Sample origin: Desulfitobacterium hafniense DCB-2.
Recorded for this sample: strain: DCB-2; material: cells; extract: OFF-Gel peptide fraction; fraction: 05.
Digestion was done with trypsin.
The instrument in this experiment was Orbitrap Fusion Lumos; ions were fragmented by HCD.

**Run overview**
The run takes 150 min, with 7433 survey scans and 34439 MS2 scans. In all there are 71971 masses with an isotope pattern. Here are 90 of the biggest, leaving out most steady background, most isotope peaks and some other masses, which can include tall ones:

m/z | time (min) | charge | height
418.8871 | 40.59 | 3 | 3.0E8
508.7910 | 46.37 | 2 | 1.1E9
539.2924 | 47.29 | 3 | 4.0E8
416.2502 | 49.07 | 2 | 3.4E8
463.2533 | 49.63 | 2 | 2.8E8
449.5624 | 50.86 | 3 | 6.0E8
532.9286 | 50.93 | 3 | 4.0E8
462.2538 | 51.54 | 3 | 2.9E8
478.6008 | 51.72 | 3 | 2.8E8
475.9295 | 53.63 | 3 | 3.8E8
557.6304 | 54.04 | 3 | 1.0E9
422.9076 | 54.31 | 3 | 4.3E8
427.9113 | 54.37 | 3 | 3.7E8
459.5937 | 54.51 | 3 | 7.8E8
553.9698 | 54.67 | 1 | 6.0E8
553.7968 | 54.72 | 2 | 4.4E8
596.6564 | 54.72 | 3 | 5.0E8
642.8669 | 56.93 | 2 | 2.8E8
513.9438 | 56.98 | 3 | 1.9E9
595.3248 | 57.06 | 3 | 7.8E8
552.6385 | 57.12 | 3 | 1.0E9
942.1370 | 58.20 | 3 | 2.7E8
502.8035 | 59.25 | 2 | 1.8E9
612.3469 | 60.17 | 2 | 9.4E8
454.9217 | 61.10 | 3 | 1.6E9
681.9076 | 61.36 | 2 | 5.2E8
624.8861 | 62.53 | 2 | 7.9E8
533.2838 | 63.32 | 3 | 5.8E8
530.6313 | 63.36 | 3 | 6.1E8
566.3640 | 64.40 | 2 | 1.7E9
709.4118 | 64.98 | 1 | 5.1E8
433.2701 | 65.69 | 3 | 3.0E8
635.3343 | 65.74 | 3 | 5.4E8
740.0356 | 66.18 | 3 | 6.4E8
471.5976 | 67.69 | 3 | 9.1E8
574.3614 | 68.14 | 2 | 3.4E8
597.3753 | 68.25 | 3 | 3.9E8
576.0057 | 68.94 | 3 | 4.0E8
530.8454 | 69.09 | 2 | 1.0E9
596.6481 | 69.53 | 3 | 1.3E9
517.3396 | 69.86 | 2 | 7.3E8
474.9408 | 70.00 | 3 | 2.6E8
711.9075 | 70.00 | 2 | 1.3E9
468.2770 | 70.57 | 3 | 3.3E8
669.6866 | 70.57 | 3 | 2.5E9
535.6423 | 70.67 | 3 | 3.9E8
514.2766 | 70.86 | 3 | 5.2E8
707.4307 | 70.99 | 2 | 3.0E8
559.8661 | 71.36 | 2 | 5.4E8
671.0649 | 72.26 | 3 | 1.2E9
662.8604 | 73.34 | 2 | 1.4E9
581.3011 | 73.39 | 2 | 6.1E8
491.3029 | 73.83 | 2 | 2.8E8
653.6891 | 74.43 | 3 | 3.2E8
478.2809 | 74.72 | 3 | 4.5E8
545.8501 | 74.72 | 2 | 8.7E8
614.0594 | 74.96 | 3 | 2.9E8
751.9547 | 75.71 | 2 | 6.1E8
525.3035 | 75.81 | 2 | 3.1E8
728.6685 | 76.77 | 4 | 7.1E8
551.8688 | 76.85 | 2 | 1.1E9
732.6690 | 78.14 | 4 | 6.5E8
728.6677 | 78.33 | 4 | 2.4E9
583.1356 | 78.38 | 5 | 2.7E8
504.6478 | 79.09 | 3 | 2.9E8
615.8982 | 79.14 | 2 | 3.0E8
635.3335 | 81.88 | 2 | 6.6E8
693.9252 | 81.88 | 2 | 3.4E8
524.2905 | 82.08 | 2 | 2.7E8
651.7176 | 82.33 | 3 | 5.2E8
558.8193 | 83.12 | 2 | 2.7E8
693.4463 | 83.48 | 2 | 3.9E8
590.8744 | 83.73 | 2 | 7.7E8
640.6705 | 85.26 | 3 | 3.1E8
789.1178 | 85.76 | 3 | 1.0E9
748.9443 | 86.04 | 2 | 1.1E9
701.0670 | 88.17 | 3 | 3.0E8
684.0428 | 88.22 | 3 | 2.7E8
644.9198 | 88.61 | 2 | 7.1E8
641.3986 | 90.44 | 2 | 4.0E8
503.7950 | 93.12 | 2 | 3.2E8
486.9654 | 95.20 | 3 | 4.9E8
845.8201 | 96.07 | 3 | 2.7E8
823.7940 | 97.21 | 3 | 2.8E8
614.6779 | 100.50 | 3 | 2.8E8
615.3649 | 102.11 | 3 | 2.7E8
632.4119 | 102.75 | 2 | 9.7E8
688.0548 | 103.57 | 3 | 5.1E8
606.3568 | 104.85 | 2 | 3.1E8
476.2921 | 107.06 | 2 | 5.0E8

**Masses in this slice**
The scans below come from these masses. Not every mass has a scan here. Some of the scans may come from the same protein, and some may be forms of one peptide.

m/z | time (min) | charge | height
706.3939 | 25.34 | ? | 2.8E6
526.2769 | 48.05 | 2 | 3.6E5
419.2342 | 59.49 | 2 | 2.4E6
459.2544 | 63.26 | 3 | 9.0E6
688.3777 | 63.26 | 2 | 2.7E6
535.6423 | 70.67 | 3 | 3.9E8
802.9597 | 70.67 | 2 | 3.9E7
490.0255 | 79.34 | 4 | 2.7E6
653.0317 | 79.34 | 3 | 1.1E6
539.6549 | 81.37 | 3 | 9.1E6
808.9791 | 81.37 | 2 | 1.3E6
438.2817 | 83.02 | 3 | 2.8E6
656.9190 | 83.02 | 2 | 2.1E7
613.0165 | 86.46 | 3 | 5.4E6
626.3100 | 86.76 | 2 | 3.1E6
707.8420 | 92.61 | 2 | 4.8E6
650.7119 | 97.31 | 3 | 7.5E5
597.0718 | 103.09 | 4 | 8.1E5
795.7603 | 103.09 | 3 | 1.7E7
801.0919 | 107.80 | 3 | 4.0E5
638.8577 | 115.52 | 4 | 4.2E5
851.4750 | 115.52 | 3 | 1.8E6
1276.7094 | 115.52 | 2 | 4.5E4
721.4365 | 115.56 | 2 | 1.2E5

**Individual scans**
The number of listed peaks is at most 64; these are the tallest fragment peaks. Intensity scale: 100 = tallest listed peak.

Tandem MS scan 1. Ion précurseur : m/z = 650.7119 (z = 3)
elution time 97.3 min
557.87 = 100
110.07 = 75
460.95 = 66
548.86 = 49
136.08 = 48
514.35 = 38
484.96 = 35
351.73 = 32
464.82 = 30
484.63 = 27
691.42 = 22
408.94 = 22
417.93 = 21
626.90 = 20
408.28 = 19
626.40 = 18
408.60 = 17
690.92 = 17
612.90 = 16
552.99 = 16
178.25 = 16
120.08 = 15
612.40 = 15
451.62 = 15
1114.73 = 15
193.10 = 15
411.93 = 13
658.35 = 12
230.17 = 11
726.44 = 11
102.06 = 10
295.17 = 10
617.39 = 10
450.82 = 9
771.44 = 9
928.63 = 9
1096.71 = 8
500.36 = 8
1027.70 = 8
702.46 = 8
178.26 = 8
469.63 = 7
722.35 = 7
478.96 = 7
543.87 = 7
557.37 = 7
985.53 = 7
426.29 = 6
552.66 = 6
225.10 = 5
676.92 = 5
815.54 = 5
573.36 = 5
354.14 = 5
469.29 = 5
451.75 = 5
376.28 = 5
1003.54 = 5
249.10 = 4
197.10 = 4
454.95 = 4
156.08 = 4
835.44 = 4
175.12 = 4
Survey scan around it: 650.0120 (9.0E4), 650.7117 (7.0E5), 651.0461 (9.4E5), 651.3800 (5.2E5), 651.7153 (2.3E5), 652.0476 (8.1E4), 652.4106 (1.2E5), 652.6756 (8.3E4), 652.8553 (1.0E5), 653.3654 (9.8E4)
Assignment: (+229.16)-K(+229.16)DIIVSHEAFGYL
Confidence: high
Protein: Periplasmic solute binding protein (Dhaf_0042, B8FY06)
Labelled peaks:
102.06 immonium E
110.07 immonium H
120.08 immonium F
136.08 immonium Y
197.10 SH-CO internal
225.10 SH internal
230.17 tag ion
295.17 y2
351.73 b2++
354.14 SHE internal
408.28 b3++
464.82 b4++
514.35 b5++
548.86 b6-H2O++
557.87 b6++
617.39 b7-H2O++
626.40 b7++
626.90 b7++ iso1
690.92 b8++
691.42 b8++ iso1
702.46 b2
726.44 b9++
815.54 b3
928.63 b4
1027.70 b5
1096.71 b6-H2O
1114.73 b6

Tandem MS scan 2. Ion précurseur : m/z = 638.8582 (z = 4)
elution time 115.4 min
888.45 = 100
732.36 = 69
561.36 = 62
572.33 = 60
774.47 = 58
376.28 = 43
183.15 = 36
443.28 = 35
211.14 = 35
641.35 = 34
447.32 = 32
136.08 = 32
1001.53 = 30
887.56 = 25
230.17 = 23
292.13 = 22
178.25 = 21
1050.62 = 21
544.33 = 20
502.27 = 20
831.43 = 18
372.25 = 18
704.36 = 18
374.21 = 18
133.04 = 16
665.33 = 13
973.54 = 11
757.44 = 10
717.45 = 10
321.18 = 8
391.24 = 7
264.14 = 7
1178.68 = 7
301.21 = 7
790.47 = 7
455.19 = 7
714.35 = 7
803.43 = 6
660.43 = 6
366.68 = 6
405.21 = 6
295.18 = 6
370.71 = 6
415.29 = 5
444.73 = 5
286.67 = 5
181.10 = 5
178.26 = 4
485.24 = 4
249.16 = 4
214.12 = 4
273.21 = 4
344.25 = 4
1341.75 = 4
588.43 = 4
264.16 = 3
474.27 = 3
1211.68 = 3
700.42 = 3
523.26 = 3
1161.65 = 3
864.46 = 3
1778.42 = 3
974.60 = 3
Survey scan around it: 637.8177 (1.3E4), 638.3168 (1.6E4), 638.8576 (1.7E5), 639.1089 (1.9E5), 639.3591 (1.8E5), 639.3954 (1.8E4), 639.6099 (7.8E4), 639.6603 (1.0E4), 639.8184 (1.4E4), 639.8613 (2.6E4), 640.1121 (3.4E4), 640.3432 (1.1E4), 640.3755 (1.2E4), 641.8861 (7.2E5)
Assignment: (+229.16)-AAAEC(+57.02)VGLPLYQYLGGVNAK(+229.16)
Confidence: high
Protein: Enolase 2 (eno2, Q24MW5)
Labelled peaks:
133.04 immonium C(cam)
136.08 immonium Y
183.15 LP-CO internal
211.14 LP internal
214.12 VN internal
230.17 tag ion
264.14 YQ-CO internal
273.21 a1
292.13 YQ internal
301.21 b1
344.25 a2
372.25 b2
374.21 PLY internal
376.28 y1
405.21 LYQ internal
415.29 a3
443.28 b3
447.32 y2
455.19 YQY internal
502.27 PLYQ internal
544.33 y3-NH3
561.36 y3
572.33 b4
660.43 y4
665.33 PLYQY internal
700.42 y5-NH3
704.36 a5
714.35 b5-H2O
717.45 y5
732.36 b5
757.44 y6-NH3
774.47 y6
803.43 a6
831.43 b6
887.56 y7
888.45 b7
973.54 a8
1001.53 b8
1050.62 y8
1161.65 y9-NH3
1178.68 y9
1211.68 b10
1341.75 y10

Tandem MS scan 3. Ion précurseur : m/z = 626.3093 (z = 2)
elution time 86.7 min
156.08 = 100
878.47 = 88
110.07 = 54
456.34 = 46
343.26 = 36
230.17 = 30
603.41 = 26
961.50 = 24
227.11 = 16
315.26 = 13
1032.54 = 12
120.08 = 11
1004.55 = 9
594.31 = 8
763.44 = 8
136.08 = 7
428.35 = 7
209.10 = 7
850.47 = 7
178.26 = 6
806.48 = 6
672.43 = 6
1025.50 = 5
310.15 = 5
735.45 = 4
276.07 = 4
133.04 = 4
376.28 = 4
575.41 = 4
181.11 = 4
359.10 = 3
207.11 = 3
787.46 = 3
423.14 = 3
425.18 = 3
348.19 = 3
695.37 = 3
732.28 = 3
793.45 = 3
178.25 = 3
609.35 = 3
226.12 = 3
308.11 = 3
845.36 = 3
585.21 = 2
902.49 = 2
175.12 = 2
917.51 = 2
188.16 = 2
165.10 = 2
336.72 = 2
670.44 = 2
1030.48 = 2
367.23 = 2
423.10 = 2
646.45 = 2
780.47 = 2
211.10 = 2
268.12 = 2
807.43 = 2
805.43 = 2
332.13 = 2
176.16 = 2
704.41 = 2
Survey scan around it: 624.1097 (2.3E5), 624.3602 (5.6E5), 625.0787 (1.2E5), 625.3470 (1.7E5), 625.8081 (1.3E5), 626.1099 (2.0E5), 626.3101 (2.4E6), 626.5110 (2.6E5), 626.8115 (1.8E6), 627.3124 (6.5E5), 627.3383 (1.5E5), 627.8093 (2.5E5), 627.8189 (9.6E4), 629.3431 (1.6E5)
Assignment: (+229.16)-LIFC(+57.02)DM(+15.99)AH
Confidence: high
Protein: Carboxynorspermidine decarboxylase (Dhaf_1556, B8FP81)
Labelled peaks:
110.07 immonium H
120.08 immonium F
133.04 immonium C(cam)
156.08 y1
209.10 y2-H2O
227.11 y2
230.17 tag ion
276.07 C(+57.02)D internal
308.11 FC(+57.02) internal
310.15 y3-CH4SO
315.26 a1
343.26 b1
423.10 C(+57.02)DM(+15.99) internal
423.14 FC(+57.02)D internal
425.18 y4-CH4SO
428.35 a2
456.34 b2
575.41 a3
585.21 y5-CH4SO
594.31 p-CH4SO++
603.41 b3
732.28 y6-CH4SO
735.45 a4
763.44 b4
845.36 y7-CH4SO
850.47 a5
878.47 b5
961.50 b6-CH4SO
1025.50 b6
1032.54 b7-CH4SO

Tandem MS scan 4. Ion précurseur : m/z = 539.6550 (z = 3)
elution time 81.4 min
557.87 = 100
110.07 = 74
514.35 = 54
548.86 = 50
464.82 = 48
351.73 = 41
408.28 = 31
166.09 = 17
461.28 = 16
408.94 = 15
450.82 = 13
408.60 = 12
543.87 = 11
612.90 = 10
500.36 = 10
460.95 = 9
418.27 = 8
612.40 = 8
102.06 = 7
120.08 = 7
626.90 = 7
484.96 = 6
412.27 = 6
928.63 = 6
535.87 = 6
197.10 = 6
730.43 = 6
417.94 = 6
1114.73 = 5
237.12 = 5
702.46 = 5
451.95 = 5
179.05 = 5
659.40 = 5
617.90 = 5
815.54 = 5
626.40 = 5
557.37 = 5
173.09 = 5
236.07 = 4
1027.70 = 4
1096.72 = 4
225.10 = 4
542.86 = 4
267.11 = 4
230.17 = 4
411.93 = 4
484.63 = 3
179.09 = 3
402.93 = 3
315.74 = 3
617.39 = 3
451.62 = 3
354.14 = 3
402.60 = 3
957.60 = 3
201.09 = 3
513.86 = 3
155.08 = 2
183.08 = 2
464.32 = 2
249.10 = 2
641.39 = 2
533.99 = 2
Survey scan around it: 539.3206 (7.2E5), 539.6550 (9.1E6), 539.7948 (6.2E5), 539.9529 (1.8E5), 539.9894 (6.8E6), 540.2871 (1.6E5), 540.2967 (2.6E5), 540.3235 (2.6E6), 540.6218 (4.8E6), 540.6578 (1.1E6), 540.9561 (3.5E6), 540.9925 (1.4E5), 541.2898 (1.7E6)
Compared with scan 1, this peptide measures about 333.17 Da lighter. The peaks in common include that scan's b3++, b4, b4++, b5, b5++, b6, b6++ and b7++.
Assignment: (+229.16)-K(+229.16)DIIVSHEAF
Confidence: high
Protein: Periplasmic solute binding protein (Dhaf_0042, B8FY06)
Labelled peaks:
102.06 immonium E
110.07 immonium H
120.08 immonium F
166.09 y1
173.09 EA-CO internal
183.08 EA-H2O internal
197.10 SH-CO internal
201.09 EA internal
225.10 SH internal
230.17 tag ion
237.12 y2
249.10 HE-H2O internal
267.11 HE internal
351.73 b2++
354.14 SHE internal
408.28 b3++
464.82 b4++
514.35 b5++
548.86 b6-H2O++
557.87 b6++
617.39 b7-H2O++
626.40 b7++
626.90 b7++ iso1
702.46 b2
815.54 b3
928.63 b4
1027.70 b5
1096.72 b6-H2O
1114.73 b6

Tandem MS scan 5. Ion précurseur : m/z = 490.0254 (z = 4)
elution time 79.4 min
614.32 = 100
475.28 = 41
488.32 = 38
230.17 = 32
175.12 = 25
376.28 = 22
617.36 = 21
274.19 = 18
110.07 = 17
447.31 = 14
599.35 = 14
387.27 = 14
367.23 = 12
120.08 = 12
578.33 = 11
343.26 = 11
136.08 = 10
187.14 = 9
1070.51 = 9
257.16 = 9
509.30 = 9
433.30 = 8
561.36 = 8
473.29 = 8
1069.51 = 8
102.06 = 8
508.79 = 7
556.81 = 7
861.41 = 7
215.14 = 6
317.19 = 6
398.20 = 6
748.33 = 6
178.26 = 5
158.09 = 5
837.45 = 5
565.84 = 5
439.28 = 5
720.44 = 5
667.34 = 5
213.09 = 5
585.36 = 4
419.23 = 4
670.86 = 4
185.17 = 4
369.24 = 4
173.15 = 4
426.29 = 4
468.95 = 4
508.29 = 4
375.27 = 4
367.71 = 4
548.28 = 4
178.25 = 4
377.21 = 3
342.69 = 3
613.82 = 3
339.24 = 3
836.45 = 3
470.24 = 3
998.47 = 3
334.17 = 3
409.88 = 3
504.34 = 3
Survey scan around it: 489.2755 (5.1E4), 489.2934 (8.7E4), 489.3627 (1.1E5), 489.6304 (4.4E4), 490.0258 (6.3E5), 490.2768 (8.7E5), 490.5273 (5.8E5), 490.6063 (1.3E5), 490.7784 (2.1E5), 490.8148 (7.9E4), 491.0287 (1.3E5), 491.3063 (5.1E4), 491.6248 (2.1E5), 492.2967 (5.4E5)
Assignment: (+229.16)-HITRPDYDIETLVR
Confidence: high
Protein: Carboxynorspermidine decarboxylase (Dhaf_1556, B8FP81)
Labelled peaks:
102.06 immonium E
110.07 immonium H
136.08 immonium Y
158.09 y1-NH3
175.12 y1
187.14 IT-CO internal
213.09 PD internal
215.14 IT internal
230.17 tag ion
257.16 y2-NH3
274.19 y2
317.19 b6+++
339.24 a1
367.23 b1
369.24 b4++
387.27 y3
409.88 b8+++
470.24 TRPD internal
475.28 b6++
488.32 y4
556.81 b7++
599.35 y5-H2O
614.32 b8++
617.36 y5
670.86 b9++
720.44 b4-NH3

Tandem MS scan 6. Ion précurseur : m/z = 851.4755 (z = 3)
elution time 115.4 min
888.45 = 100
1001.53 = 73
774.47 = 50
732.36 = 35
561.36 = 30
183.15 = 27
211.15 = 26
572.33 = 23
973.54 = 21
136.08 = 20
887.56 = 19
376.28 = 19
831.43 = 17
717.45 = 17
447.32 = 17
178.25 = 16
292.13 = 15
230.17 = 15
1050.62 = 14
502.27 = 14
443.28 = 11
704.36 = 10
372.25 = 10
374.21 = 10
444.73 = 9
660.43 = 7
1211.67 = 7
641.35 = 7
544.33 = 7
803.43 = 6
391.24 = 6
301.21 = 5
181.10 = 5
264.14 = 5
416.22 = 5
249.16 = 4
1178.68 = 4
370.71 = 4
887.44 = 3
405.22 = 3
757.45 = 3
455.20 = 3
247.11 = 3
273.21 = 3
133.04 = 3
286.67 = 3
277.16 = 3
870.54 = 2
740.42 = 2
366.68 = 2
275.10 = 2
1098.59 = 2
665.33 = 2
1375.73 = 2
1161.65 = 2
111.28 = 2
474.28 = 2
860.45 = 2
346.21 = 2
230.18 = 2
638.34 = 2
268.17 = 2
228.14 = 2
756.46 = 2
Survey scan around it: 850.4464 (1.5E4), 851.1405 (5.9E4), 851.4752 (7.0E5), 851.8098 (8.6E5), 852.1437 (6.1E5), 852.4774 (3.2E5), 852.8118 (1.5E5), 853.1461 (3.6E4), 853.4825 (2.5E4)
Same neutral mass as scan 2, at another charge and at about the same time. Shared peaks include scan 2's y2, y3, y4, y5, y6, y7, y8 and y9.
Assignment: (+229.16)-AAAEC(+57.02)VGLPLYQYLGGVNAK(+229.16)
Confidence: high
Protein: Enolase 2 (eno2, Q24MW5)
Labelled peaks:
133.04 immonium C(cam)
136.08 immonium Y
183.15 LP-CO internal
211.15 LP internal
228.14 LGG internal
230.17 tag ion
249.16 LY-CO internal
264.14 YQ-CO internal
268.17 GLP internal
273.21 a1
277.16 LY internal
292.13 YQ internal
301.21 b1
372.25 b2
374.21 PLY internal
376.28 y1
405.22 LYQ internal
443.28 b3
447.32 y2
455.20 YQY internal
502.27 PLYQ internal
544.33 y3-NH3
561.36 y3
572.33 b4
660.43 y4
665.33 PLYQY internal
704.36 a5
717.45 y5
732.36 b5
757.45 y6-NH3
774.47 y6
803.43 a6
831.43 b6
860.45 a7
870.54 y7-NH3
887.56 y7
888.45 b7
973.54 a8
1001.53 b8
1050.62 y8
1098.59 b9
1161.65 y9-NH3
1178.68 y9
1211.67 b10

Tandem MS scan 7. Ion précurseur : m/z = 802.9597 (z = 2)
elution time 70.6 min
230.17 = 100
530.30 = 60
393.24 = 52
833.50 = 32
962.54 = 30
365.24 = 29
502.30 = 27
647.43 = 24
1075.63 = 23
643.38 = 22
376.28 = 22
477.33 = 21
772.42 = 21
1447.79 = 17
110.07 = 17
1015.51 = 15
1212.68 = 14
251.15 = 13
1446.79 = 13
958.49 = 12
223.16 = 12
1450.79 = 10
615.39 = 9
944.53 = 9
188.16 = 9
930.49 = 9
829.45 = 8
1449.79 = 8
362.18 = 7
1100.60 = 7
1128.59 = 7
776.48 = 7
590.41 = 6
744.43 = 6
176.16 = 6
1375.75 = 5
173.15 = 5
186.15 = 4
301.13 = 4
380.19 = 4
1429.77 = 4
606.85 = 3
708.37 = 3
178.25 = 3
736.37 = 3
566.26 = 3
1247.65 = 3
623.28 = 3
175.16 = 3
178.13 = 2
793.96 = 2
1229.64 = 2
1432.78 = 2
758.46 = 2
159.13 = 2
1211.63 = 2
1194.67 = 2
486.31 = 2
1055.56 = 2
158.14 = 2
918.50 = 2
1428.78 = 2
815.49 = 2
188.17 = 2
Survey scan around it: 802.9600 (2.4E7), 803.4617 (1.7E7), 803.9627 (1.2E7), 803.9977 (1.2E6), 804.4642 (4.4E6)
Assignment: (+229.16)-YHLEGEGLTK(+229.16)
Confidence: high
Protein: Enolase 2 (eno2, Q24MW5)
Labelled peaks:
110.07 immonium H
223.16 HL-CO internal
230.17 tag ion
251.15 HL internal
362.18 HLE-H2O internal
365.24 a1
376.28 y1
380.19 HLE internal
393.24 b1
477.33 y2
502.30 a2
530.30 b2
590.41 y3
606.85 y9++
615.39 a3
643.38 b3
647.43 y4
744.43 a4
758.46 y5-H2O
772.42 b4
776.48 y5
793.96 p-H2O++
815.49 y6-H2O
829.45 b5
833.50 y6
930.49 a6
944.53 y7-H2O
958.49 b6
962.54 y7
1015.51 b7
1075.63 y8
1100.60 a8
1128.59 b8
1194.67 y9-H2O
1211.63 b9-H2O
1212.68 y9
1229.64 b9

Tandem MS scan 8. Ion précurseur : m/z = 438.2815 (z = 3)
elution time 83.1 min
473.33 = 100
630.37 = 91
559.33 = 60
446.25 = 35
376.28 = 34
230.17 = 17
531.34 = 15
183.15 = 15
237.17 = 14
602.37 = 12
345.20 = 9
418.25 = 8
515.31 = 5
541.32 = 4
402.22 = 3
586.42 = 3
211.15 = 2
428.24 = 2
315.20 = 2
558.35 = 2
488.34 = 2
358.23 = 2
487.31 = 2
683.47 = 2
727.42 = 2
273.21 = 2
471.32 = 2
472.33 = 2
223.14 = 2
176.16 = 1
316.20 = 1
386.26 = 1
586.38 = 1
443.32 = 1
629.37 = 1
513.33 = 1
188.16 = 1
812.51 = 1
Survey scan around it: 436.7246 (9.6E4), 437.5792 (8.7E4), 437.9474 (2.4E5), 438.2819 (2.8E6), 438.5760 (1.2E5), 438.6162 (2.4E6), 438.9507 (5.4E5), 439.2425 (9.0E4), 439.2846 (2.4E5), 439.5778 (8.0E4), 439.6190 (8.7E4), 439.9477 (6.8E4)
Assignment: (+229.16)-DTLAPLPK(+229.16)
Confidence: high
Protein: Periplasmic solute binding protein (Dhaf_0042, B8FY06)
Labelled peaks:
183.15 PL-CO internal
211.15 PL internal
230.17 tag ion
237.17 y2++
345.20 b1
376.28 y1
418.25 a2
428.24 b2-H2O
446.25 b2
473.33 y2
531.34 a3
541.32 b3-H2O
559.33 b3
586.42 y3
602.37 a4
630.37 b4
683.47 y4
727.42 b5

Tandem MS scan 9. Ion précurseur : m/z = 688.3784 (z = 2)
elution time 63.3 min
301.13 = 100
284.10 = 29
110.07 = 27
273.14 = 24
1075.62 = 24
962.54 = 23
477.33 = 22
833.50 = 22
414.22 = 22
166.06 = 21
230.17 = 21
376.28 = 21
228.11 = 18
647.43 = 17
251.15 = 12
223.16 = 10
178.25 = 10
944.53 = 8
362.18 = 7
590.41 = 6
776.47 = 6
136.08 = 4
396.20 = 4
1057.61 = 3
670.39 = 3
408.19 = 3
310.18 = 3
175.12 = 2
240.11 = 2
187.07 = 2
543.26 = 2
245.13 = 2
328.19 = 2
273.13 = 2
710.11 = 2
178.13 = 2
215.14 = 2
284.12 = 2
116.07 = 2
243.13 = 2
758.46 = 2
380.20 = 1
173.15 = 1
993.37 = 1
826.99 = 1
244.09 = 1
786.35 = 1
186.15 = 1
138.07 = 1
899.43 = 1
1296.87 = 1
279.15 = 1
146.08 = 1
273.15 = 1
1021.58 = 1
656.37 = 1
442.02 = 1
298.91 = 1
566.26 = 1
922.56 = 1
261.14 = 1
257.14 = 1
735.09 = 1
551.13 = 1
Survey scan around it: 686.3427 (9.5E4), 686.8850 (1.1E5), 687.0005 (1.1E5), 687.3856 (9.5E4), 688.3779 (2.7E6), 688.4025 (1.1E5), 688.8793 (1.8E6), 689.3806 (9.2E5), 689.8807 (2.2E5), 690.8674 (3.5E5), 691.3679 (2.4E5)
Relative to scan 7, the neutral mass is about 229.16 Da lighter. Recurring here: scan 7's y1, y2, y3, y4, y5, y6, y7 and y8. Moved by the same mass: scan 7's b2 to 301.13, b3 to 414.22, b4 to 543.26, b7 to 786.35, b8 to 899.43.
Assignment: YHLEGEGLTK(+229.16)
Confidence: high
Protein: Enolase 2 (eno2, Q24MW5)
Labelled peaks:
110.07 immonium H
136.08 immonium Y
187.07 EG internal
215.14 LT internal
223.16 HL-CO internal
230.17 tag ion
243.13 LE internal
244.09 GEG internal
251.15 HL internal
273.14 a2
301.13 b2
362.18 HLE-H2O internal
376.28 y1
380.20 HLE internal
396.20 b3-H2O
414.22 b3
477.33 y2
543.26 b4
590.41 y3
647.43 y4
758.46 y5-H2O
776.47 y5
786.35 b7
833.50 y6
899.43 b8
944.53 y7-H2O
962.54 y7
1057.61 y8-H2O
1075.62 y8

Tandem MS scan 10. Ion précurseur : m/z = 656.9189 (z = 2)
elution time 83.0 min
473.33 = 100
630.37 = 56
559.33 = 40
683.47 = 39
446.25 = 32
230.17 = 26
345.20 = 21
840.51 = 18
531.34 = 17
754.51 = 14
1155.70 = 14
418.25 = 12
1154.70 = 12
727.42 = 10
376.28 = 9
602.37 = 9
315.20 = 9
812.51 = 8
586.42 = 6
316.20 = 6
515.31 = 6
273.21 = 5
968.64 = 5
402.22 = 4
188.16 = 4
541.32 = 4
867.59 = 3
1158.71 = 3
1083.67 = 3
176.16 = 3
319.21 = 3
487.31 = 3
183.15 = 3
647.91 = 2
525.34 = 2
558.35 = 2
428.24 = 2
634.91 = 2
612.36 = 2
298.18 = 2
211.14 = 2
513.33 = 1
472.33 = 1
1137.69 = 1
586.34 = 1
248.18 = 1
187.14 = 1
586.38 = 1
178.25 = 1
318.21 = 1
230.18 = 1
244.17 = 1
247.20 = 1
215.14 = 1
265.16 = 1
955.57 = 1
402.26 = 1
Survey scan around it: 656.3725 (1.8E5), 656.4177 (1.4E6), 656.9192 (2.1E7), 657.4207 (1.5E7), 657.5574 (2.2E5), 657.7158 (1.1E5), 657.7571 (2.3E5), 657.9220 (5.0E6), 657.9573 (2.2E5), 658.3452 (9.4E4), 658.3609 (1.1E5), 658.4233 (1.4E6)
The same neutral mass as scan 8, in a different charge state and at about the same time. Recurring here: scan 8's b2, b3, b4, b5, y1, y2, y3 and y4.
Assignment: (+229.16)-DTLAPLPK(+229.16)
Confidence: high
Protein: Periplasmic solute binding protein (Dhaf_0042, B8FY06)
Labelled peaks:
183.15 PL-CO internal
187.14 TL-CO internal
211.14 PL internal
215.14 TL internal
230.17 tag ion
345.20 b1
376.28 y1
418.25 a2
428.24 b2-H2O
446.25 b2
473.33 y2
531.34 a3
541.32 b3-H2O
559.33 b3
586.42 y3
602.37 a4
612.36 b4-H2O
630.37 b4
647.91 p-H2O++
683.47 y4
727.42 b5
754.51 y5
812.51 a6
840.51 b6
867.59 y6
968.64 y7

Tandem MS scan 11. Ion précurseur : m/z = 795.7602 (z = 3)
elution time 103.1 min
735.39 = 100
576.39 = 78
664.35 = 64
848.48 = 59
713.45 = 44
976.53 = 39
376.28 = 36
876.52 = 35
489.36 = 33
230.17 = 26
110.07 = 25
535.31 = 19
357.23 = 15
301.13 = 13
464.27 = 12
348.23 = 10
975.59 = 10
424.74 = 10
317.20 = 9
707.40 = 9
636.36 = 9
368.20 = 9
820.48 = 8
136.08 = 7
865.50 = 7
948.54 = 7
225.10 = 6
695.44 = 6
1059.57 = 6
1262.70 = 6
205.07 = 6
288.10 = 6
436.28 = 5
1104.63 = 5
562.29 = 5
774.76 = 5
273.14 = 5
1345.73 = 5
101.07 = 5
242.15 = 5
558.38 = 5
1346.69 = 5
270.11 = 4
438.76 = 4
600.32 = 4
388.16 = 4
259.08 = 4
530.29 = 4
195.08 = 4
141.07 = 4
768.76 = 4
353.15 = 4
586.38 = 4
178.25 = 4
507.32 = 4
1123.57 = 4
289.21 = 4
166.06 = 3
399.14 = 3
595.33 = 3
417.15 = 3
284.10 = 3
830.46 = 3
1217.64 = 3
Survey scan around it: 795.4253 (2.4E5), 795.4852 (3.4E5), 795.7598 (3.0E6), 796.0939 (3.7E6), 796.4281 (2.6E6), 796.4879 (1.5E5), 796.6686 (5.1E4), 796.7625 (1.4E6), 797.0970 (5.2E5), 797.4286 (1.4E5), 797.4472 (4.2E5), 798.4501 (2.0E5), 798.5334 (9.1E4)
Assignment: (+229.16)-SFAEALQM(+15.99)GTEVYHSLK(+229.16)
Confidence: high
Protein: Enolase 2 (eno2, Q24MW5)
Labelled peaks:
101.07 immonium Q
110.07 immonium H
136.08 immonium Y
205.07 M(+15.99)G internal
225.10 HS internal
230.17 tag ion
242.15 LQ internal
273.14 YH-CO internal
289.21 a1
301.13 YH internal
317.20 b1
348.23 y4-H2O++
357.23 y4++
376.28 y1
388.16 YHS internal
436.28 a2
438.76 y5++
464.27 b2
489.36 y2
507.32 a3
535.31 b3
558.38 y3-H2O
576.39 y3
636.36 a4
664.35 b4
695.44 y4-H2O
707.40 a5
713.45 y4
735.39 b5
820.48 a6
830.46 b6-H2O
848.48 b6
876.52 y5
948.54 a7
975.59 y6
976.53 b7
1059.57 b8-CH4SO
1104.63 y7
1123.57 b8
1217.64 b10-CH4SO
1262.70 y9
1345.73 y10-CH4SO
1346.69 b11-CH4SO

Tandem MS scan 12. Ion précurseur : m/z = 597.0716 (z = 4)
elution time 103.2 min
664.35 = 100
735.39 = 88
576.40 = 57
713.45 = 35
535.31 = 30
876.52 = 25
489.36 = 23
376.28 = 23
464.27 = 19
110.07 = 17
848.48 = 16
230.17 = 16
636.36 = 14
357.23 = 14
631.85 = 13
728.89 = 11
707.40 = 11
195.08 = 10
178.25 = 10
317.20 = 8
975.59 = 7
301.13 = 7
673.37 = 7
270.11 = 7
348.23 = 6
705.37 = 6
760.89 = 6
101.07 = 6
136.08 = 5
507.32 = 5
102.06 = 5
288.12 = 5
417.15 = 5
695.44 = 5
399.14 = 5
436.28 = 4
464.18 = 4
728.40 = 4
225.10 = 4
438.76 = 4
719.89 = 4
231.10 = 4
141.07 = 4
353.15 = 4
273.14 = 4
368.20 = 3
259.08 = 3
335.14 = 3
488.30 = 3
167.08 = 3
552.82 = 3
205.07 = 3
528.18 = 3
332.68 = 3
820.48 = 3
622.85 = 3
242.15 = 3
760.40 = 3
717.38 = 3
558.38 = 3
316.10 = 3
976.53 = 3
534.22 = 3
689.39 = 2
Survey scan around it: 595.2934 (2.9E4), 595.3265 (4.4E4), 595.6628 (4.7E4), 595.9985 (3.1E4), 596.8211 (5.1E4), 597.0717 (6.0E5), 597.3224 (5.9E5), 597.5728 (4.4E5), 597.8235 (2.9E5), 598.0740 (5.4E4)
Same neutral mass as scan 11, at another charge and at about the same time. The peaks in common include that scan's y1, y2, y3, y4, y4++, y5, y5++ and y6.
Assignment: (+229.16)-SFAEALQM(+15.99)GTEVYHSLK(+229.16)
Confidence: high
Protein: Enolase 2 (eno2, Q24MW5)
Labelled peaks:
101.07 immonium Q
102.06 immonium E
110.07 immonium H
136.08 immonium Y
205.07 M(+15.99)G internal
225.10 HS internal
230.17 tag ion
231.10 TE internal
242.15 LQ internal
270.11 GTE-H2O internal
273.14 YH-CO internal
288.12 GTE internal
301.13 YH internal
317.20 b1
348.23 y4-H2O++
357.23 y4++
376.28 y1
436.28 a2
438.76 y5++
464.27 b2
488.30 y6++
489.36 y2
507.32 a3
535.31 b3
552.82 y7++
558.38 y3-H2O
576.40 y3
622.85 y9-H2O++
631.85 y9++
636.36 a4
664.35 b4
673.37 y10-CH4SO++
695.44 y4-H2O
705.37 y10++
707.40 a5
713.45 y4
717.38 b5-H2O
735.39 b5
760.40 y11-H2O++
760.89 y11-NH3++
820.48 a6
848.48 b6
876.52 y5
975.59 y6
976.53 b7

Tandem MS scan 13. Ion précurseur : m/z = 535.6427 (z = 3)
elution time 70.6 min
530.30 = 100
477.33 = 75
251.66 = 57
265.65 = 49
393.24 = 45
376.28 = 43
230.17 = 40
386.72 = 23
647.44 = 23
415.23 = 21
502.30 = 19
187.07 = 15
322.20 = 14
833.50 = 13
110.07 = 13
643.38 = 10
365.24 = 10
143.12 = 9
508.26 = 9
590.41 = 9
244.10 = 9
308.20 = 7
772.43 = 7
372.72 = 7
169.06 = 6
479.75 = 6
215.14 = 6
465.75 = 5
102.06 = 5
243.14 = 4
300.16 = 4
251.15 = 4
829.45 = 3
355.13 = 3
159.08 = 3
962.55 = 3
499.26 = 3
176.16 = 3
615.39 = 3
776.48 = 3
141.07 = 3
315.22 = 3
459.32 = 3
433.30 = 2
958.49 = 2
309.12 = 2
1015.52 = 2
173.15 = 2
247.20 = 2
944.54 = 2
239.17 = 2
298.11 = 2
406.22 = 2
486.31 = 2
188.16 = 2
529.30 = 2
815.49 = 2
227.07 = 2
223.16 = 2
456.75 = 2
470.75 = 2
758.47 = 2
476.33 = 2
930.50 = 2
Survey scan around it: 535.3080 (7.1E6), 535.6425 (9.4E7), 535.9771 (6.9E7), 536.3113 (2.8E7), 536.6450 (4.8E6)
The same neutral mass as scan 7, in a different charge state and at about the same time. Shared peaks include scan 7's b7, y1, y2, y3, y4, y5, y6 and y7.
Assignment: (+229.16)-YHLEGEGLTK(+229.16)
Confidence: high
Protein: Enolase 2 (eno2, Q24MW5)
Labelled peaks:
102.06 immonium E
110.07 immonium H
159.08 EG-CO internal
169.06 EG-H2O internal
187.07 EG internal
215.14 LT internal
223.16 HL-CO internal
230.17 tag ion
239.17 y2++
243.14 LE internal
244.10 GEG internal
251.15 HL internal
265.65 b2++
300.16 LEG internal
315.22 y4-H2O++
322.20 b3++
365.24 a1
376.28 y1
386.72 b4++
393.24 b1
406.22 b5-H2O++
415.23 b5++
459.32 y2-H2O
470.75 b6-H2O++
477.33 y2
479.75 b6++
499.26 b7-H2O++
502.30 a2
508.26 b7++
530.30 b2
590.41 y3
615.39 a3
643.38 b3
647.44 y4
758.47 y5-H2O
772.43 b4
776.48 y5
815.49 y6-H2O
829.45 b5
833.50 y6
930.50 a6
944.54 y7-H2O
958.49 b6
962.55 y7
1015.52 b7

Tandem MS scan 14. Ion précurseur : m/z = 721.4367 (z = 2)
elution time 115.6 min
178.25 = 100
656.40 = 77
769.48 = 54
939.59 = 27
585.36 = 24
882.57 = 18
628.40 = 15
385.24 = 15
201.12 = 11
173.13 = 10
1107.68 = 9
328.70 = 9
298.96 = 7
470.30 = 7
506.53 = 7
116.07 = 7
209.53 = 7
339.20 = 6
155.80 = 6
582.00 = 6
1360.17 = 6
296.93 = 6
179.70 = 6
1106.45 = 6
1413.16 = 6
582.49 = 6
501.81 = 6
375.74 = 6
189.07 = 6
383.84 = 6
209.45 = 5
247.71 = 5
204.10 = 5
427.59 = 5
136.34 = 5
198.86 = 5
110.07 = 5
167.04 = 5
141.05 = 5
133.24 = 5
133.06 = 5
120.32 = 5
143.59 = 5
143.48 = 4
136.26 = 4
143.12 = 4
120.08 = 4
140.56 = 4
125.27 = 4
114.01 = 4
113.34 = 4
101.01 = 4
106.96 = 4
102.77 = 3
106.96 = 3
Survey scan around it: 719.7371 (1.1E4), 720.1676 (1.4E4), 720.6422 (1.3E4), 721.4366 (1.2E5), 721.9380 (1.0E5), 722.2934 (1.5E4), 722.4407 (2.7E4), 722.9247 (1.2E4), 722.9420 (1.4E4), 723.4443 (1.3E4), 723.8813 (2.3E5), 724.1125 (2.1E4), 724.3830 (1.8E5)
Assignment: (+229.16)-LGANAILGVSLAN
Confidence: high
Protein: Enolase 2 (eno2, Q24MW5)
Labelled peaks:
133.06 y1
204.10 y2
585.36 b4
628.40 a5
656.40 b5
769.48 b6
882.57 b7
939.59 b8
1107.68 b10-H2O

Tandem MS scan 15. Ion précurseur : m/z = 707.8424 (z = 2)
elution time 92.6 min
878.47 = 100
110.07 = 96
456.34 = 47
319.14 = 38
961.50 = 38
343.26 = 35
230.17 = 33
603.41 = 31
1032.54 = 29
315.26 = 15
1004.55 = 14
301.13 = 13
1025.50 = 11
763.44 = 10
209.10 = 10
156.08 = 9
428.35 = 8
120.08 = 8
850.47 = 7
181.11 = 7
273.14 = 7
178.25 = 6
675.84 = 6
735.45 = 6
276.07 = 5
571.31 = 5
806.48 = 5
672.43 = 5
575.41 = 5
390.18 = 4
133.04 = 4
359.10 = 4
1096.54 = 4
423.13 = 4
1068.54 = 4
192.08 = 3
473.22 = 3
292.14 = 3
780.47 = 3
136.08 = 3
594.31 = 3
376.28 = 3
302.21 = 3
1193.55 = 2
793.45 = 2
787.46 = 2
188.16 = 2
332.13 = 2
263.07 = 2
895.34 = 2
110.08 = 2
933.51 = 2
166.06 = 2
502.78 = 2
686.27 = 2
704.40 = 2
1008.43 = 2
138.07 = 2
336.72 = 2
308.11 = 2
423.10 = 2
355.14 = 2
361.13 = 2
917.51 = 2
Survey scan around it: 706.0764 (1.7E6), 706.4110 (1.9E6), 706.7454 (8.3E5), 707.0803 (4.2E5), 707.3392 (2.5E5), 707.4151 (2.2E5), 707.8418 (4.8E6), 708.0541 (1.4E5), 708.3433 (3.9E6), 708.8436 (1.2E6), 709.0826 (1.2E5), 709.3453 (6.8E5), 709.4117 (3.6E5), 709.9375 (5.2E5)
Compared with scan 3, this peptide measures about 163.07 Da heavier. Recurring here: scan 3's b1, b2, b3, b4, b5 and b6. Shifted by that mass: scan 3's y1 to 319.14 (y2 here), y2 to 390.18 (y3 here).
Assignment: (+229.16)-LIFC(+57.02)DM(+15.99)AHY
Confidence: high
Protein: Carboxynorspermidine decarboxylase (Dhaf_1556, B8FP81)
Labelled peaks:
110.07 immonium H
120.08 immonium F
133.04 immonium C(cam)
136.08 immonium Y
181.11 AH-CO internal
209.10 AH internal
230.17 tag ion
263.07 DM(+15.99) internal
276.07 C(+57.02)D internal
301.13 y2-H2O
308.11 FC(+57.02) internal
315.26 a1
319.14 y2
343.26 b1
390.18 y3
423.10 C(+57.02)DM(+15.99) internal
423.13 FC(+57.02)D internal
428.35 a2
456.34 b2
473.22 y4-CH4SO
575.41 a3
603.41 b3
675.84 p-CH4SO++
735.45 a4
763.44 b4
850.47 a5
878.47 b5
895.34 y7-CH4SO
961.50 b6-CH4SO
1008.43 y8-CH4SO
1025.50 b6
1032.54 b7-CH4SO
1068.54 a7
1096.54 b7

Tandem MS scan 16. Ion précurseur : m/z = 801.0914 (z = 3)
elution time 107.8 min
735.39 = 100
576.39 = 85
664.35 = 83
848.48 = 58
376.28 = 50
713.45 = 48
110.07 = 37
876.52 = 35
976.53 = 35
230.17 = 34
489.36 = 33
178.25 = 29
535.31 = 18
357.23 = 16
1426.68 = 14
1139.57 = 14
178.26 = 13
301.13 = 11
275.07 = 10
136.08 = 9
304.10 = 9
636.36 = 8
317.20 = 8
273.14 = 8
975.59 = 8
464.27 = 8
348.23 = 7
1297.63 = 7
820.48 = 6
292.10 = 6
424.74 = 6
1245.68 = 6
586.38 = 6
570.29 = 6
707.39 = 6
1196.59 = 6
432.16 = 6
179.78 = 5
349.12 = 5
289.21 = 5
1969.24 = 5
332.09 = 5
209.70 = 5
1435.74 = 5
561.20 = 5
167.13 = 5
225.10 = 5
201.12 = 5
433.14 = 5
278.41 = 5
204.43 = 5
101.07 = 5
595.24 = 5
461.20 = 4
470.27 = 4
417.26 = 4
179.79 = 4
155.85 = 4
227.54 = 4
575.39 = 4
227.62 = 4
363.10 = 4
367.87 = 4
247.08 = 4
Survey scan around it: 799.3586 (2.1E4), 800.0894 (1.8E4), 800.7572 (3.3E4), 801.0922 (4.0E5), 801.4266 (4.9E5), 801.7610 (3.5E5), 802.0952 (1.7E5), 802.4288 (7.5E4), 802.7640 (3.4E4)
Relative to scan 11, the neutral mass is about 15.99 Da heavier. Shared peaks include scan 11's b7, y1, y2, y3, y4, y4++, y5 and y6. Shifted by that mass: scan 11's b8 to 1139.57.
Assignment: (+229.16)-SFAEALQM(+31.99)GTEVYHSLK(+229.16)
Confidence: fairly high
Protein: Enolase 2 (eno2, Q24MW5)
Labelled peaks:
101.07 immonium Q
110.07 immonium H
136.08 immonium Y
201.12 SL internal
225.10 HS internal
230.17 tag ion
273.14 YH-CO internal
289.21 a1
292.10 QM(+31.99) internal
301.13 YH internal
317.20 b1
348.23 y4-H2O++
349.12 QM(+31.99)G internal
357.23 y4++
376.28 y1
464.27 b2
489.36 y2
535.31 b3
576.39 y3
636.36 a4
664.35 b4
707.39 a5
713.45 y4
735.39 b5
820.48 a6
848.48 b6
876.52 y5
975.59 y6
976.53 b7
1139.57 b8
1196.59 b9
1245.68 y9-NH3
1297.63 b10
1426.68 b11

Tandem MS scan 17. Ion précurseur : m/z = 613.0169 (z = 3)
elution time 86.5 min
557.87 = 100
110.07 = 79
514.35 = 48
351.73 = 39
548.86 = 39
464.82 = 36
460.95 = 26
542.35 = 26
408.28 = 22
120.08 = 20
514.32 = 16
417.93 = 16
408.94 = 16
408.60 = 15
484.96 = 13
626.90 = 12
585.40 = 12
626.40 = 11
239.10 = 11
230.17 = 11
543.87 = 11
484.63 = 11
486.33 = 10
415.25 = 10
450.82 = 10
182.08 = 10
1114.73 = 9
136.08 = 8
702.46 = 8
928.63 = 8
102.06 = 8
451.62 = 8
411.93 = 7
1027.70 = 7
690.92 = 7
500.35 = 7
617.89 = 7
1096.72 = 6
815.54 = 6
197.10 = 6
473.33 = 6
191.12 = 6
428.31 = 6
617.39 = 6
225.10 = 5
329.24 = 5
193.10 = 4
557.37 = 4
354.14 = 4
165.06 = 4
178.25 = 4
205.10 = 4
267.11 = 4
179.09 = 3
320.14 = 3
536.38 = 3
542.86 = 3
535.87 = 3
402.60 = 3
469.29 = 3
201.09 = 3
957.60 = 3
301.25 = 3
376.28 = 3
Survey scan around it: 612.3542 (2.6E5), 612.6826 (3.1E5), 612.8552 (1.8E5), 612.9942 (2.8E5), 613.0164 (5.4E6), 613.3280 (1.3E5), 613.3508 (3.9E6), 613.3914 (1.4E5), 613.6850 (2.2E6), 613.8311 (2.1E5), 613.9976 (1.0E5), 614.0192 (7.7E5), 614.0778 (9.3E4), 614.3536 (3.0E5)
Against scan 1, the neutral mass is about 113.09 Da lighter. Shared peaks include scan 1's b4, b4++, b5, b5++, b6, b6++, b7++ and b8++. Shifted by that mass: scan 1's y2 to 182.08 (y1 here).
Assignment: (+229.16)-K(+229.16)DIIVSHEAFGY
Confidence: high
Protein: Periplasmic solute binding protein (Dhaf_0042, B8FY06)
Labelled peaks:
102.06 immonium E
110.07 immonium H
120.08 immonium F
136.08 immonium Y
182.08 y1
197.10 SH-CO internal
201.09 EA internal
205.10 FG internal
225.10 SH internal
230.17 tag ion
239.10 y2
267.11 HE internal
351.73 b2++
354.14 SHE internal
408.28 b3++
464.82 b4++
514.35 b5++
548.86 b6-H2O++
557.87 b6++
617.39 b7-H2O++
617.89 b7-H2O++ iso1
626.40 b7++
626.90 b7++ iso1
690.92 b8++
702.46 b2
815.54 b3
928.63 b4
1027.70 b5
1096.72 b6-H2O
1114.73 b6

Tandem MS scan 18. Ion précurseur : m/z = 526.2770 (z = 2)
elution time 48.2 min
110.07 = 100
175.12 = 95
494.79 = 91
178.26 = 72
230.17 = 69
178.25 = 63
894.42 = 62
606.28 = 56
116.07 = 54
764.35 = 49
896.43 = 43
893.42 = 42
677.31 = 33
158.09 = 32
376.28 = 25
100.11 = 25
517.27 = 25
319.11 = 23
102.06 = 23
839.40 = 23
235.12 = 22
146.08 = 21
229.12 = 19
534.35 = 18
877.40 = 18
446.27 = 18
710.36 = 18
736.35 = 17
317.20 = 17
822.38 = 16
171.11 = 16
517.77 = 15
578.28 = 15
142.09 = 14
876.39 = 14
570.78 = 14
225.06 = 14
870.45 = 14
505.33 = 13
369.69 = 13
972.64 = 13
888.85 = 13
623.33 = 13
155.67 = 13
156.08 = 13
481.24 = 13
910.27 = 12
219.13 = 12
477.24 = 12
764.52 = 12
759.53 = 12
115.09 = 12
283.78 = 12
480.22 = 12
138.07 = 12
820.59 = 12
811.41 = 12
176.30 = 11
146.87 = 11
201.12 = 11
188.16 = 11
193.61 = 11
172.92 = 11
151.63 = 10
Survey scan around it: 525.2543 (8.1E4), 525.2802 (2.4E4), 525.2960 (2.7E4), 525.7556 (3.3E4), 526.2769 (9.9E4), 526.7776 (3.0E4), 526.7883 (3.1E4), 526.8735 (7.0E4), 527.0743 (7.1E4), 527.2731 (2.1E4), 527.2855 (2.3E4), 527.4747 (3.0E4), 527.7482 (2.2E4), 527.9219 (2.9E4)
Assignment: (+229.16)-SC(+57.02)EASLR
Confidence: high
Protein: Aldo/keto reductase (Dhaf_2893, B8FYJ3)
Labelled peaks:
102.06 immonium E
158.09 y1-NH3
175.12 y1
230.17 tag ion
317.20 b1
446.27 y4
477.24 b2
517.27 p-H2O++
578.28 a3
606.28 b3
677.31 b4
736.35 a5
764.35 b5

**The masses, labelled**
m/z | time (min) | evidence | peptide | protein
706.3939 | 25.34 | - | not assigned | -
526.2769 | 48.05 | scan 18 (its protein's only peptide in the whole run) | (+229.16)-SC(+57.02)EASLR | Aldo/keto reductase (B8FYJ3) (rests on one peptide)
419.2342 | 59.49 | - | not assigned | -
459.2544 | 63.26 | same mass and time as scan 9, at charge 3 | YHLEGEGLTK(+229.16) | eno2
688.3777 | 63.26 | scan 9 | YHLEGEGLTK(+229.16) | eno2
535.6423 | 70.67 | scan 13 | (+229.16)-YHLEGEGLTK(+229.16) | eno2
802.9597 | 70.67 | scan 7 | (+229.16)-YHLEGEGLTK(+229.16) | eno2
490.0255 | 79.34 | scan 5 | (+229.16)-HITRPDYDIETLVR | Carboxynorspermidine decarboxylase (B8FP81)
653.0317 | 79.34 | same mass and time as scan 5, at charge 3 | (+229.16)-HITRPDYDIETLVR | Carboxynorspermidine decarboxylase (B8FP81)
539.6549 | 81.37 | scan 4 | (+229.16)-K(+229.16)DIIVSHEAF | Periplasmic solute binding protein (B8FY06)
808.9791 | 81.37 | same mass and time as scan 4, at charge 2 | (+229.16)-K(+229.16)DIIVSHEAF | Periplasmic solute binding protein (B8FY06)
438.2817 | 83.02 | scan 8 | (+229.16)-DTLAPLPK(+229.16) | Periplasmic solute binding protein (B8FY06)
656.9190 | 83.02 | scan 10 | (+229.16)-DTLAPLPK(+229.16) | Periplasmic solute binding protein (B8FY06)
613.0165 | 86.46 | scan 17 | (+229.16)-K(+229.16)DIIVSHEAFGY | Periplasmic solute binding protein (B8FY06)
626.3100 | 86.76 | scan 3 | (+229.16)-LIFC(+57.02)DM(+15.99)AH | Carboxynorspermidine decarboxylase (B8FP81)
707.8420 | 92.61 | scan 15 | (+229.16)-LIFC(+57.02)DM(+15.99)AHY | Carboxynorspermidine decarboxylase (B8FP81)
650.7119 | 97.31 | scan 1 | (+229.16)-K(+229.16)DIIVSHEAFGYL | Periplasmic solute binding protein (B8FY06)
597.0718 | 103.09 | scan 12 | (+229.16)-SFAEALQM(+15.99)GTEVYHSLK(+229.16) | eno2
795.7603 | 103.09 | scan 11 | (+229.16)-SFAEALQM(+15.99)GTEVYHSLK(+229.16) | eno2
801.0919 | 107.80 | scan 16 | (+229.16)-SFAEALQM(+31.99)GTEVYHSLK(+229.16) | eno2
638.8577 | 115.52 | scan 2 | (+229.16)-AAAEC(+57.02)VGLPLYQYLGGVNAK(+229.16) | eno2
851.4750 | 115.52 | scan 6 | (+229.16)-AAAEC(+57.02)VGLPLYQYLGGVNAK(+229.16) | eno2
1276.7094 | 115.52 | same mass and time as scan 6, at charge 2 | (+229.16)-AAAEC(+57.02)VGLPLYQYLGGVNAK(+229.16) | eno2
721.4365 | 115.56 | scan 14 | (+229.16)-LGANAILGVSLAN | eno2

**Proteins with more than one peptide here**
- Scans 1, 4, 8, 10 and 17: 4 peptides of Periplasmic solute binding protein (Dhaf_0042, B8FY06). These scans cover residues 214-234 of its 332 residues.
- Scans 2, 6, 7, 9, 11, 12, 13, 14 and 16: 4 peptides of Enolase 2 (eno2, Q24MW5). These scans cover residues 106-118, 121-140, 174-190 and 254-263 of its 425 residues.
- Scans 3, 5 and 15: 3 peptides of Carboxynorspermidine decarboxylase (Dhaf_1556, B8FP81). These scans cover residues 208-221 and 327-335 of its 376 residues.